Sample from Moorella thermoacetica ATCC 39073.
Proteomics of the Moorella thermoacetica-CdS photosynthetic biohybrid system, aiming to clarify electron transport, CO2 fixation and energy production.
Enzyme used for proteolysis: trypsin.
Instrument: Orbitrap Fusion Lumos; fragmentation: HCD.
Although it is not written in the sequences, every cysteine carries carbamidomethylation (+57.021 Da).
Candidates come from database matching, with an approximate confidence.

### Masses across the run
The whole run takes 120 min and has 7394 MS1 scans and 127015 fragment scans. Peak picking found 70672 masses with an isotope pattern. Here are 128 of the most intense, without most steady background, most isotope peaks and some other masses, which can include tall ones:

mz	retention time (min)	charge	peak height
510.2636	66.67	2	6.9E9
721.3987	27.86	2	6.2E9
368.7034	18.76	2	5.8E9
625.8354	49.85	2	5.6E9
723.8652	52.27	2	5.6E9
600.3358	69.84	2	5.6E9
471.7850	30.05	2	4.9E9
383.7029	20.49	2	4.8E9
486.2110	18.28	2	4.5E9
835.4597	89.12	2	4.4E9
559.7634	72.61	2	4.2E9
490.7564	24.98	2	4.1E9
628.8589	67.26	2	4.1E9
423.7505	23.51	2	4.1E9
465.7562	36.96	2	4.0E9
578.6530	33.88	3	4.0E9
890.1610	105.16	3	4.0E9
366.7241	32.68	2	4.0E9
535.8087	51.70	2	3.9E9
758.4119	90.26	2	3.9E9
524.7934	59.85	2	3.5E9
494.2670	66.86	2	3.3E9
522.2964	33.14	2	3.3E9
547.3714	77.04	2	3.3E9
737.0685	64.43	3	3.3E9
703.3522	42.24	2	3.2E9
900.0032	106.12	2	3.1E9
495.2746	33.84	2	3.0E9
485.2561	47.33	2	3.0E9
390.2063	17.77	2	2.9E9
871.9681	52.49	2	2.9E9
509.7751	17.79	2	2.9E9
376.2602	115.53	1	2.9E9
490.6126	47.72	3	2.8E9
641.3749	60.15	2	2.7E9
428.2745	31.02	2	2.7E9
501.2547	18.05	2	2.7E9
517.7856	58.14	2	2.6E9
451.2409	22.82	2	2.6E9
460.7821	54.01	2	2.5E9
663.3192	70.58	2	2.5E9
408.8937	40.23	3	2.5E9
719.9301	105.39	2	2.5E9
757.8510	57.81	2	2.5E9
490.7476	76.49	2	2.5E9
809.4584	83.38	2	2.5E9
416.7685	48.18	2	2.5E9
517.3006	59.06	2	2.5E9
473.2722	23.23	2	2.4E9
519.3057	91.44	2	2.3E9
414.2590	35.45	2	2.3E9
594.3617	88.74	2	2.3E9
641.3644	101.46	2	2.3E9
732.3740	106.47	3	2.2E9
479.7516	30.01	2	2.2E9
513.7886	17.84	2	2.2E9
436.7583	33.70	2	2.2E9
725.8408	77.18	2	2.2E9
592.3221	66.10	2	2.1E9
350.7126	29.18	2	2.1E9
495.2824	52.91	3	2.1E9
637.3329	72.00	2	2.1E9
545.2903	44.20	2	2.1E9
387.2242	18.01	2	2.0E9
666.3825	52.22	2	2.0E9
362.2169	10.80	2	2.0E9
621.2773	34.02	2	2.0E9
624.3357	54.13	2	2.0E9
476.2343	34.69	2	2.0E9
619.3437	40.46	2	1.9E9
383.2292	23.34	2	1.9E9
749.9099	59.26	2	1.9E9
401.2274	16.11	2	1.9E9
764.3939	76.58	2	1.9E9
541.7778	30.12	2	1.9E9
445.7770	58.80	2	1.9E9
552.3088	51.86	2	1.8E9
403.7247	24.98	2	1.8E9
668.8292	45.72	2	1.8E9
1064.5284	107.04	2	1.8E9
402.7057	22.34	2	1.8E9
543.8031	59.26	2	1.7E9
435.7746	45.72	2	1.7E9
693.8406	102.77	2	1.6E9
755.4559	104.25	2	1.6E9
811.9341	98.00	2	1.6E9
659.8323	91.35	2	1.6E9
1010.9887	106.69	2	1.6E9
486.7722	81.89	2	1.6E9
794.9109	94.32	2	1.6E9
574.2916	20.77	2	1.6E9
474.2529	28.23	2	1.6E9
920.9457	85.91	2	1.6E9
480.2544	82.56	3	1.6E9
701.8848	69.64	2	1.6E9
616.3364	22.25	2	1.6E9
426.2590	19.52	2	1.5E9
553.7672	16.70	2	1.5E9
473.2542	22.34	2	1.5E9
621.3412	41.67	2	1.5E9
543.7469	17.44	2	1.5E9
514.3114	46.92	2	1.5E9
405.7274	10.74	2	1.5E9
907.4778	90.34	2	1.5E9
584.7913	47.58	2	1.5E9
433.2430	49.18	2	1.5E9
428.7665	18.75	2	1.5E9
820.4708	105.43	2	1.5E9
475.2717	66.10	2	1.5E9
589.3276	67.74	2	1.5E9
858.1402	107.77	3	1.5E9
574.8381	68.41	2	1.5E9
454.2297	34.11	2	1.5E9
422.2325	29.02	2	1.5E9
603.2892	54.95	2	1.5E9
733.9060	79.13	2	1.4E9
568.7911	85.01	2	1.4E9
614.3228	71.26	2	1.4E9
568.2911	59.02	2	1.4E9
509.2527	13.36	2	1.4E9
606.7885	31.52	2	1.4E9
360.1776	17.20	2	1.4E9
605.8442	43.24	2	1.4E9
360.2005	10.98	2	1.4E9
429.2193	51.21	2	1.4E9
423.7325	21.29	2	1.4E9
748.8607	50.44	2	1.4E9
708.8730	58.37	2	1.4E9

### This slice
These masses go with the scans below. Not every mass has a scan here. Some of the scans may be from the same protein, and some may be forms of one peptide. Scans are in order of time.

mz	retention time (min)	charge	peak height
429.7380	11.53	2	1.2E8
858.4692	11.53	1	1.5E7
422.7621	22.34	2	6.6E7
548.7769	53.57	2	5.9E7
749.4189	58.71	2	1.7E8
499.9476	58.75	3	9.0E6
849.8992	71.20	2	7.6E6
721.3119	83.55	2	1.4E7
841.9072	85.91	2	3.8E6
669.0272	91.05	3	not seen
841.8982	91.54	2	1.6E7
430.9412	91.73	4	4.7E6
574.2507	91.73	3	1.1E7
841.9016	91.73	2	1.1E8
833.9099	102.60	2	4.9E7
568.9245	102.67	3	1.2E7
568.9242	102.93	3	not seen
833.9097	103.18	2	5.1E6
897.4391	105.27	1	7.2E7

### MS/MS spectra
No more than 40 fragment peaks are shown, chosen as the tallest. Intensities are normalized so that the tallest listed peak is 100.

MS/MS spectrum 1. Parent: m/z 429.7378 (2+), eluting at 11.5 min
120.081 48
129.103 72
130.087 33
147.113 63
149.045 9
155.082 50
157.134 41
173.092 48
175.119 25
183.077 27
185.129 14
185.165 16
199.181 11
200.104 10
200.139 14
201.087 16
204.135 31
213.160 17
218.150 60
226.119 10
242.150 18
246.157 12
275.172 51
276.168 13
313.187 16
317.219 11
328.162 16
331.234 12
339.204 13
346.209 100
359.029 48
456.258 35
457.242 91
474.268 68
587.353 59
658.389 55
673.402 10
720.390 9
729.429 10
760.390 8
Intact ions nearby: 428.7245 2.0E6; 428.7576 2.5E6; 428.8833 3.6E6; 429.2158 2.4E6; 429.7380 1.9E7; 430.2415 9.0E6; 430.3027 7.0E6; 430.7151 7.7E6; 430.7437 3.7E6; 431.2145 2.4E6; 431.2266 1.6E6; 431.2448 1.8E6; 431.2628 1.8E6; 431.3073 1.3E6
Call: EAALQAGAK (99%)
Fragment ions:
129.103 y(1)-H2O
130.087 y(1)-NH3
147.113 y(1)
157.134 internal AL-CO
173.092 a(2)
183.077 b(2)-H2O
185.129 internal AL
200.104 internal QA
200.139 y(2)-H2O
201.087 b(2)
218.150 y(2)
242.150 internal LQ
275.172 y(3)
313.187 internal ALQ
328.162 internal QAGA
346.209 y(4)
457.242 y(5)-NH3
474.268 y(5)
587.353 y(6)
658.389 y(7)
729.429 y(8)

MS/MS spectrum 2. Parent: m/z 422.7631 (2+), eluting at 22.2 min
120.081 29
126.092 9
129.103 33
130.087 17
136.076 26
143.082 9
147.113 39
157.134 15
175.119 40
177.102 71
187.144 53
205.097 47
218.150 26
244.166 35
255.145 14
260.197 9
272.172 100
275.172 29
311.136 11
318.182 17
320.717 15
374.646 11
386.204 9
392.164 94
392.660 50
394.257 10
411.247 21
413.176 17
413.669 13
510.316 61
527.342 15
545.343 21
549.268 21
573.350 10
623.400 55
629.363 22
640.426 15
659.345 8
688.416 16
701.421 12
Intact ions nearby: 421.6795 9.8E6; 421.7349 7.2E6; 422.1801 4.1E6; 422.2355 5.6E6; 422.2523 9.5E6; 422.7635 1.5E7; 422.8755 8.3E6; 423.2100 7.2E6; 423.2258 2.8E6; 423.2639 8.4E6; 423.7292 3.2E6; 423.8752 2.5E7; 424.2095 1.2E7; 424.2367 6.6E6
Call: GFLVRPR (99%)
Fragment ions:
120.081 imm. F
175.119 y(1)
177.102 a(2)
205.097 b(2)
255.145 y(2)-NH3
272.172 y(2)
318.182 b(3)
320.717 y(5)^2+
411.247 y(3)-NH3
510.316 y(4)-NH3
527.342 y(4)
573.350 b(5)
623.400 y(5)-NH3
640.426 y(5)

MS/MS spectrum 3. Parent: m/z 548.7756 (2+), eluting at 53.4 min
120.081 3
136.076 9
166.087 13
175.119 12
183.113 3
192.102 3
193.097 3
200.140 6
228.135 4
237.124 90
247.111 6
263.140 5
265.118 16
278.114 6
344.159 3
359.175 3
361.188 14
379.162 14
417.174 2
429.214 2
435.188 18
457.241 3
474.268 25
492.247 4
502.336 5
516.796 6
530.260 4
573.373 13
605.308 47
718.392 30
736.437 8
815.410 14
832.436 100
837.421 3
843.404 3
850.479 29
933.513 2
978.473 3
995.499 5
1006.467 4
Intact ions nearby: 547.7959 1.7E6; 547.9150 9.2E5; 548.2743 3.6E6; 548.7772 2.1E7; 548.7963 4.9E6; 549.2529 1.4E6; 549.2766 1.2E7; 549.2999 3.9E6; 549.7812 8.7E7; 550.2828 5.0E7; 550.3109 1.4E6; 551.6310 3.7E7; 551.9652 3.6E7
Call: TYNLMIGER (99%)
Fragment ions:
136.076 imm. Y
175.119 y(1)
200.140 internal NL-CO
228.135 internal NL
237.124 a(2)
247.111 b(2)-H2O
265.118 b(2)
278.114 internal YN
344.159 y(3)-NH3
359.175 internal NLM
361.188 y(3)
379.162 b(3)
457.241 y(4)-NH3
474.268 y(4)
492.247 b(4)
605.308 y(5)
718.392 y(6)
815.410 y(7)-NH3
832.436 y(7)
978.473 y(8)-NH3
995.499 y(8)
Further peaks fit a co-eluting peptide: VM(+15.99)NYATLLR/2 at m/z 548.80, with y(4) 502.336, y(5) 573.373, y(6) 736.437, y(7) 850.479

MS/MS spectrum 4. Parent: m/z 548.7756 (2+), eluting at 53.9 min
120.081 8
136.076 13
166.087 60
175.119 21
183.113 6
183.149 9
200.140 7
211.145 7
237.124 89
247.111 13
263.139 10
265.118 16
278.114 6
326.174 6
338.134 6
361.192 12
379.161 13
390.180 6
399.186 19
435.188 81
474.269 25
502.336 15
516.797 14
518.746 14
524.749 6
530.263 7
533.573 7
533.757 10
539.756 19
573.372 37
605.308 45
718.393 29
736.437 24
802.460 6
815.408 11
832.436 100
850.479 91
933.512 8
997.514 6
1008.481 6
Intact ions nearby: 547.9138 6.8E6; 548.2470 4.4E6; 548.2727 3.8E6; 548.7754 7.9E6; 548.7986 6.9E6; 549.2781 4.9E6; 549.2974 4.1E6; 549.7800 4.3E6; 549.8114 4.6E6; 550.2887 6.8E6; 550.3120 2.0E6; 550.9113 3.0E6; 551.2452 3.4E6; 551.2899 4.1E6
The same precursor as scan 3. Shared peaks include that scan's b(2), b(3), y(1), y(4), y(5), y(6) and y(7).
Call: TYNLMIGER (99%)
Fragment ions:
136.076 imm. Y
175.119 y(1)
237.124 a(2)
247.111 b(2)-H2O
265.118 b(2)
278.114 internal YN
379.161 b(3)
474.269 y(4)
605.308 y(5)
718.393 y(6)
815.408 y(7)-NH3
832.436 y(7)
Further peaks fit a co-eluting peptide: VM(+15.99)NYATLLR/2 at m/z 548.80, with y(4) 502.336, y(5) 573.372, y(6) 736.437, y(7) 850.479, y(8) 997.514

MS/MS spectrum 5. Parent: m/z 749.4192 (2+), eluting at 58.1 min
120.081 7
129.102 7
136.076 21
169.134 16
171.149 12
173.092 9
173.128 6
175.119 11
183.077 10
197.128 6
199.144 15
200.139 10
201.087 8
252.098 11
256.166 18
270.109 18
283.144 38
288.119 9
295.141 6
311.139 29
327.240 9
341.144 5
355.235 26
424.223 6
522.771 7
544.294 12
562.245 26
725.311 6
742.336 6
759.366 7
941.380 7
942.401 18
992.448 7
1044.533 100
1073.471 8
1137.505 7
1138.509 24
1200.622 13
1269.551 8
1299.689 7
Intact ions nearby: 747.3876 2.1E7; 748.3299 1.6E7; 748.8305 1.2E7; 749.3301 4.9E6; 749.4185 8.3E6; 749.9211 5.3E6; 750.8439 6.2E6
Call: VVVGVPSGVTAVEER (90%)
Fragment ions:
171.149 a(2)
175.119 y(1)
199.144 b(2)
256.166 internal VVG
327.240 a(4)
355.235 b(4)
522.771 y(10)^2+
1044.533 y(10)
1200.622 y(12)
1299.689 y(13)

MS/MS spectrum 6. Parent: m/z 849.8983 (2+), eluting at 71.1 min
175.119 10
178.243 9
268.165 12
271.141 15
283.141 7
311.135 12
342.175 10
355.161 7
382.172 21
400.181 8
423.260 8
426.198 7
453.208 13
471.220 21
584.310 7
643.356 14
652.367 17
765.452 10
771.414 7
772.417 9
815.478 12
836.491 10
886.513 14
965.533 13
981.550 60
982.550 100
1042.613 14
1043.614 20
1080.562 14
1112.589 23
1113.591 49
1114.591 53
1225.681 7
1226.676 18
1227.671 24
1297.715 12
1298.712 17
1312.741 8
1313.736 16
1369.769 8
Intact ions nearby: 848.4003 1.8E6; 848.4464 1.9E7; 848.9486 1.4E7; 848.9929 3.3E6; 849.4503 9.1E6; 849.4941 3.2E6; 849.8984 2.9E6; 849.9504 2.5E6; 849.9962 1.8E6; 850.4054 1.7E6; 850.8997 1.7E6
Call: IGGDEM(+15.99)DEAITQYIK (90%)
Fragment ions:
423.260 y(3)
652.367 y(5)
765.452 y(6)
836.491 y(7)
965.533 y(8)
1080.562 y(9)
Further peaks fit a co-eluting peptide: EAGAAAIMPLGAPIGSNR/2 at m/z 848.45, with y(1) 175.119, b(5) 400.181, b(6) 471.220, y(6) 643.356, y(8) 771.414, y(10) 981.550, y(11) 1112.589, y(12) 1225.681

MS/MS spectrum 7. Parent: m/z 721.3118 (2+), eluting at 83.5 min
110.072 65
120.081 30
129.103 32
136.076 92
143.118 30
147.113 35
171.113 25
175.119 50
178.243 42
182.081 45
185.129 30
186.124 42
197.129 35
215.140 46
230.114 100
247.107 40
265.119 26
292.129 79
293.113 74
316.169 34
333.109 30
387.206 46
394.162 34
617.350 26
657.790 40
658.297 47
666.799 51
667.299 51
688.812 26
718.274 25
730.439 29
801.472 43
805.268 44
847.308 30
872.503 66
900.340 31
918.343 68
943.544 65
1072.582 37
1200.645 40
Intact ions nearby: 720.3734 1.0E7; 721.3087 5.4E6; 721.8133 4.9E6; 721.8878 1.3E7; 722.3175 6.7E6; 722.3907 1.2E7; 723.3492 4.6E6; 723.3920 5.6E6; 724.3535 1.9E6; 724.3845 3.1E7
Call: IGGDEMDEAITQY (90%)
Fragment ions:
136.076 imm. Y
143.118 a(2)
171.113 b(2)
182.081 y(1)
292.129 y(2)-H2O
293.113 y(2)-NH3
394.162 y(3)-NH3
718.274 b(7)
847.308 b(8)
900.340 b(9)-H2O
918.343 b(9)

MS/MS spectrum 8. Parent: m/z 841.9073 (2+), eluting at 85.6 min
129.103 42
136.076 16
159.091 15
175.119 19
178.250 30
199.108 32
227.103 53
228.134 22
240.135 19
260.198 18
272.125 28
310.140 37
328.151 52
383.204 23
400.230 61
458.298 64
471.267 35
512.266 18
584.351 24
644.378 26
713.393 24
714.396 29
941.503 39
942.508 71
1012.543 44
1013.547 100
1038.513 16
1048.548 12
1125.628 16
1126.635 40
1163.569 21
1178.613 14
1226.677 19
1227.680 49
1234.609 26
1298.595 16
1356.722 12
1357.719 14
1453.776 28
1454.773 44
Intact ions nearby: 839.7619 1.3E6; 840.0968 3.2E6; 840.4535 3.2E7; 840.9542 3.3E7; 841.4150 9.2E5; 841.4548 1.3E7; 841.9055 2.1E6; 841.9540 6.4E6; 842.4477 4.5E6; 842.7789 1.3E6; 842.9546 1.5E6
Call: DGVIADFDVTQSM(+15.99)LR (60%)
Fragment ions:
175.119 y(1)
272.125 b(3)
1048.548 y(9)-CH4SO
1163.569 y(10)-CH4SO
1234.609 y(11)-CH4SO
1298.595 y(11)
Further peaks fit a co-eluting peptide: LNPETLAVEELAPQR/2 at m/z 840.45, with b(2) 228.134, y(3) 400.230, y(4) 471.267, y(5) 584.351, y(6) 713.393, y(8) 941.503, y(9) 1012.543, y(10) 1125.628, y(11) 1226.677

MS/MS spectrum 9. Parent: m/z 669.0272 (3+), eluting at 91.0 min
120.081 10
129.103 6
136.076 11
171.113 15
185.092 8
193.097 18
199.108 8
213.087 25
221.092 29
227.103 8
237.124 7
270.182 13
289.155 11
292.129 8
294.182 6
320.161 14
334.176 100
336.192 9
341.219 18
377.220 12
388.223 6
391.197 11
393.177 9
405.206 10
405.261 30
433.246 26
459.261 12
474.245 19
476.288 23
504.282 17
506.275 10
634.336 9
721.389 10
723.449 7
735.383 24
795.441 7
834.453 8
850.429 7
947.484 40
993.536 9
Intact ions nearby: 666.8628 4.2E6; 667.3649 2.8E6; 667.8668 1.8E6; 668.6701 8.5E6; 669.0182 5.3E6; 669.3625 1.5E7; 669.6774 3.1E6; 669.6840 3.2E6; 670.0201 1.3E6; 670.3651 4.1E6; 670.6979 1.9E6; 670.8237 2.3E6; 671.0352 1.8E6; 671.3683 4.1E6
Call: PLKDGVIADFDVTQSMLR (90%)
Fragment ions:
120.081 imm. F
506.275 y(4)
634.336 y(5)
735.383 y(6)
834.453 y(7)
850.429 b(16)-H2O^2+

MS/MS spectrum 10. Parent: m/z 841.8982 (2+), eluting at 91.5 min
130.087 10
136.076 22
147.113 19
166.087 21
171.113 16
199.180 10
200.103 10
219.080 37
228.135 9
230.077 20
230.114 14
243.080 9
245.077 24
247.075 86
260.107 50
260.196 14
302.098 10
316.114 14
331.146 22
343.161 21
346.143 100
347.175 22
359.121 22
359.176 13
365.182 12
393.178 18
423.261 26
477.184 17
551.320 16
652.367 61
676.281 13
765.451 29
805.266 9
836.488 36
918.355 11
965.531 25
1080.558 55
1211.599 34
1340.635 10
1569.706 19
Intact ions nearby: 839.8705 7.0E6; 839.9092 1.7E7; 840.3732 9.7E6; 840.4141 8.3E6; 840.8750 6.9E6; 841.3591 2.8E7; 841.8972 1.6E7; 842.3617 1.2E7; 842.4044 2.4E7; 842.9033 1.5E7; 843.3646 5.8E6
Compared with scan 6, the neutral mass is about 16.00 Da lighter. Recurring here: that scan's y(3), y(5), y(6), y(7), y(8) and y(9).
Call: IGGDEMDEAITQYIK (99%)
Fragment ions:
130.087 y(1)-NH3
136.076 imm. Y
147.113 y(1)
171.113 b(2)
219.080 internal MD-CO
228.135 b(3)
230.077 internal GGD
230.114 internal TQ
245.077 internal DE
247.075 internal MD
260.196 y(2)
302.098 internal GDE
316.114 internal DEA
343.161 b(4)
359.121 internal GGDE
393.178 internal TQY
423.261 y(3)
551.320 y(4)
652.367 y(5)
765.451 y(6)
836.488 y(7)
918.355 b(9)
965.531 y(8)
1080.558 y(9)
1211.599 y(10)
1340.635 y(11)
1569.706 y(14)

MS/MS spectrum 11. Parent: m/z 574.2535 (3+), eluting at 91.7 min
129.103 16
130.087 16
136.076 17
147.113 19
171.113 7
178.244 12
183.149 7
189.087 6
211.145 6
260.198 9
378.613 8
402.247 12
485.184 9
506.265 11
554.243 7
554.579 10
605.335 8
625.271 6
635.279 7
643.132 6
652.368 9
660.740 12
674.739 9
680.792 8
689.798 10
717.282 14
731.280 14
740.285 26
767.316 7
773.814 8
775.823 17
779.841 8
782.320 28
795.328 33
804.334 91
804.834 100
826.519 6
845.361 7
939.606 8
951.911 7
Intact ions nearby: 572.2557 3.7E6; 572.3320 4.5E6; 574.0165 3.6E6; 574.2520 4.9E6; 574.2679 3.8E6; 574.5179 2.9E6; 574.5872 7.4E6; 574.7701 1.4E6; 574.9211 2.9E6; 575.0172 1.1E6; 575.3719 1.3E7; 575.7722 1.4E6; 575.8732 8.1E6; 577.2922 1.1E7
Against scan 10, the neutral mass is about 37.96 Da heavier. Shared peaks include scan 10's b(2), y(1), y(2) and y(5).
Call: IGGDEMDEAITQYIK + a calcium ion in place of two protons (+37.947 Da) (site open) (90%)
Fragment ions:
129.103 y(1)-H2O
130.087 y(1)-NH3
136.076 imm. Y
147.113 y(1)
171.113 b(2)
260.198 y(2)
506.265 internal ITQY
625.271 y(10)^2+
652.368 y(5)
680.792 y(11)-H2O^2+
689.798 y(11)^2+
767.316 y(13)-NH3^2+
775.823 y(13)^2+
795.328 y(14)-H2O^2+
804.334 y(14)^2+
804.834 y(14)^2+ isotope

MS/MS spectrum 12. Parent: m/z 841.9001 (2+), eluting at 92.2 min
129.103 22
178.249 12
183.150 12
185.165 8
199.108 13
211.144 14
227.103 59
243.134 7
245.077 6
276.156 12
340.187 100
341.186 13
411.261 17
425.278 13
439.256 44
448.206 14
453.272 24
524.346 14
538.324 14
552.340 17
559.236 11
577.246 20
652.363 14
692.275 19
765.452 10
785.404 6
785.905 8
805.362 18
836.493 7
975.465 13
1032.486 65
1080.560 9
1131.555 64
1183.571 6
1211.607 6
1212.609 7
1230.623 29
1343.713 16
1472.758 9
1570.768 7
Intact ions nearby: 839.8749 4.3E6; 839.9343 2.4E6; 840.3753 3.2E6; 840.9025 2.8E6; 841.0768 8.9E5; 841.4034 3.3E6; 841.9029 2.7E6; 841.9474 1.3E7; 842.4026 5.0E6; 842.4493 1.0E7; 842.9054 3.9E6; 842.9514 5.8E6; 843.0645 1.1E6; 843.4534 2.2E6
The same precursor as scan 10. Recurring here: that scan's y(5), y(6), y(7), y(9) and y(10).
Call: IGGDEMDEAITQYIK (90%)
Fragment ions:
129.103 y(1)-H2O
652.363 y(5)
765.452 y(6)
836.493 y(7)
1080.560 y(9)
1211.607 y(10)
1212.609 y(10) isotope
Further peaks fit a co-eluting peptide: IPELVVGGILDEGDKE/2 at m/z 841.94, with b(2) 211.144, y(2) 276.156, b(3) 340.187, y(4) 448.206, b(4) 453.272, b(5) 552.340, y(5) 577.246, y(6) 692.275, y(7) 805.362, y(9) 975.465, y(10) 1032.486, y(11) 1131.555, y(12) 1230.623, y(13) 1343.713, y(14) 1472.758

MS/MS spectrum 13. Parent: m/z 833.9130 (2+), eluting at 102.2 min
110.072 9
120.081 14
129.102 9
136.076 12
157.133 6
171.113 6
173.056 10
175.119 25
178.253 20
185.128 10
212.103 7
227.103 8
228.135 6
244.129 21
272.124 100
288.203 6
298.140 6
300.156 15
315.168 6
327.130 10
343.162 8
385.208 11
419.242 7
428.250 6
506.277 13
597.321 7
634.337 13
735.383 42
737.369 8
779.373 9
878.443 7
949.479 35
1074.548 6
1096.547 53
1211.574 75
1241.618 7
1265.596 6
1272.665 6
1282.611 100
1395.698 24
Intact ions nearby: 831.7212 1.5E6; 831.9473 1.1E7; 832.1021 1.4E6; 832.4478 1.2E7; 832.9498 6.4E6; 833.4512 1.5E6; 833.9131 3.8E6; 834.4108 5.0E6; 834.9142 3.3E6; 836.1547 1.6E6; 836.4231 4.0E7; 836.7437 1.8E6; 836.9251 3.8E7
Against scan 9, this peptide measures about 338.25 Da lighter. Recurring here: that scan's y(4), y(5) and y(6).
Call: DGVIADFDVTQSMLR (99%)
Fragment ions:
120.081 imm. F
157.133 internal IA-CO
173.056 b(2)
175.119 y(1)
185.128 internal IA
244.129 a(3)
272.124 b(3)
288.203 y(2)
300.156 internal IAD
385.208 b(4)
419.242 y(3)
506.277 y(4)
634.337 y(5)
735.383 y(6)
949.479 y(8)
1096.547 y(9)
1211.574 y(10)
1265.596 y(11)-NH3
1282.611 y(11)
1395.698 y(12)

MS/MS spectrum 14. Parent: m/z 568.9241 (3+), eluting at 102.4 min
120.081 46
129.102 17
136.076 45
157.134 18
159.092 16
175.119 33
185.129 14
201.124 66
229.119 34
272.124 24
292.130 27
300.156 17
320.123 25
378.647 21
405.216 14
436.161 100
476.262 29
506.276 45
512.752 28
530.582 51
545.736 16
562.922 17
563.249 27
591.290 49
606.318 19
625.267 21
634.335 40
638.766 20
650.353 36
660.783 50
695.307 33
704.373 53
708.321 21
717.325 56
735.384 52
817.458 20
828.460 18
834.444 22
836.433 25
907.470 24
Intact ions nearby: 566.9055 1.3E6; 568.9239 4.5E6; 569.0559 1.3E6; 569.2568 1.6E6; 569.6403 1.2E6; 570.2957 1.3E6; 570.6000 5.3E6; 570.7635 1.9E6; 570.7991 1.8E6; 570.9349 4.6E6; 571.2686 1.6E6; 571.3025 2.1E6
Relative to scan 13, the neutral mass is about 37.94 Da heavier. The peaks in common include that scan's b(3), y(1), y(4), y(5) and y(6).
Call: DGVIADFDVTQSMLR with a calcium ion in place of two protons (+37.947 Da) (unlocalised) (90%)
Fragment ions:
120.081 imm. F
175.119 y(1)
272.124 b(3)
506.276 y(4)
530.582 y(14)^3+
562.922 prec-H2O^3+
563.249 prec-NH3^3+
625.267 y(10)^2+
634.335 y(5)
660.783 y(11)^2+
708.321 y(12)-H2O^2+
717.325 y(12)^2+
735.384 y(6)
834.444 y(7)

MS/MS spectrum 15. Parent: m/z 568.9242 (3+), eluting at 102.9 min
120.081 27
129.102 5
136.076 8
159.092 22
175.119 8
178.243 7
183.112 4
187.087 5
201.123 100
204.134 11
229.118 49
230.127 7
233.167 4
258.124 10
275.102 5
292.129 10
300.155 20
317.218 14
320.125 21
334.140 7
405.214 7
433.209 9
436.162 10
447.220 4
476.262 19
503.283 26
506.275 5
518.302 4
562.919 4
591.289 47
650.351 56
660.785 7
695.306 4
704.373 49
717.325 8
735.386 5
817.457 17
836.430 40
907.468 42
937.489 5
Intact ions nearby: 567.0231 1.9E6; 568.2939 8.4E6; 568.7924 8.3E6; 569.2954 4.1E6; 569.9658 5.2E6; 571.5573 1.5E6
Call: DGVIADFDVTQSMLR and a calcium ion in place of two protons (+37.947 Da), position not fixed by the fragments (40%)
Fragment ions:
120.081 imm. F
175.119 y(1)
506.275 y(4)
562.919 prec-H2O^3+
660.785 y(11)^2+
717.325 y(12)^2+
735.386 y(6)

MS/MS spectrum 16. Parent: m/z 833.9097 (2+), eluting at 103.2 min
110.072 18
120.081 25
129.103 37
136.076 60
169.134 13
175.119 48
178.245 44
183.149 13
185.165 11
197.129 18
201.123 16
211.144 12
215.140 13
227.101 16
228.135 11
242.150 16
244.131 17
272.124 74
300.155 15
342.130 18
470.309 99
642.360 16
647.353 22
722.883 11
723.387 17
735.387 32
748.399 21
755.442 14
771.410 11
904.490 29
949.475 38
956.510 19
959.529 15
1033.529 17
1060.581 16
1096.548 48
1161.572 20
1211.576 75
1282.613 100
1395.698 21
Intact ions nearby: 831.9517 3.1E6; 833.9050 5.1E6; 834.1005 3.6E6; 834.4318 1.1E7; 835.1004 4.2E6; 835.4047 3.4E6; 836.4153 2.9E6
The same precursor as scan 13. Recurring here: that scan's b(3), y(1), y(6), y(8), y(9), y(10), y(11) and y(12).
Call: DGVIADFDVTQSMLR (99%)
Fragment ions:
120.081 imm. F
175.119 y(1)
201.123 internal VT
244.131 a(3)
272.124 b(3)
300.155 internal IAD
735.387 y(6)
949.475 y(8)
1096.548 y(9)
1211.576 y(10)
1282.613 y(11)
1395.698 y(12)

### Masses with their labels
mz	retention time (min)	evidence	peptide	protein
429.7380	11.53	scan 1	EAALQAGAK	mreB
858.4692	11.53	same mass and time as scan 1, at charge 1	EAALQAGAK	mreB
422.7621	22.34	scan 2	GFLVRPR	mreB
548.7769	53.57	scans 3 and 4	TYNLMIGER	mreB
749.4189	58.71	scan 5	VVVGVPSGVTAVEER	mreB
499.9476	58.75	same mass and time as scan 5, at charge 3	VVVGVPSGVTAVEER	mreB
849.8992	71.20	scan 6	IGGDEM(+15.99)DEAITQYIK	mreB
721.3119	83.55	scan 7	IGGDEMDEAITQY	mreB
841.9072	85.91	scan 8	DGVIADFDVTQSM(+15.99)LR (uncertain)	mreB, if the peptide is right
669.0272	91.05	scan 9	PLKDGVIADFDVTQSMLR	mreB
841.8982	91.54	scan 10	IGGDEMDEAITQYIK	mreB
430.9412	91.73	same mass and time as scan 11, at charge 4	IGGDEMDEAITQYIK and a calcium ion in place of two protons (+37.947 Da), position not fixed by the fragments	mreB
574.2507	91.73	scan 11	IGGDEMDEAITQYIK, carrying a calcium ion in place of two protons (+37.947 Da) at an undetermined site	mreB
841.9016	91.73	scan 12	IGGDEMDEAITQYIK	mreB
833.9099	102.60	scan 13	DGVIADFDVTQSMLR	mreB
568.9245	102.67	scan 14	DGVIADFDVTQSMLR + a calcium ion in place of two protons (+37.947 Da) (site open)	mreB
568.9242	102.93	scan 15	DGVIADFDVTQSMLR, carrying a calcium ion in place of two protons (+37.947 Da) at an undetermined site (only a guess)	mreB, if the peptide is right
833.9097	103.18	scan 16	DGVIADFDVTQSMLR	mreB
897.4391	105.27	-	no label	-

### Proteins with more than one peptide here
- Scans 1, 2, 3, 4, 5, 6, 7, 9, 10, 11, 12, 13, 14 and 16: 8 peptides of Cell shape-determining protein MreB (mreB, Q2RL22). These scans cover residues 65-82, 92-113, 117-125, 178-192 and 194-202 of its 346 residues. Scans 8 and 15 may belong here too.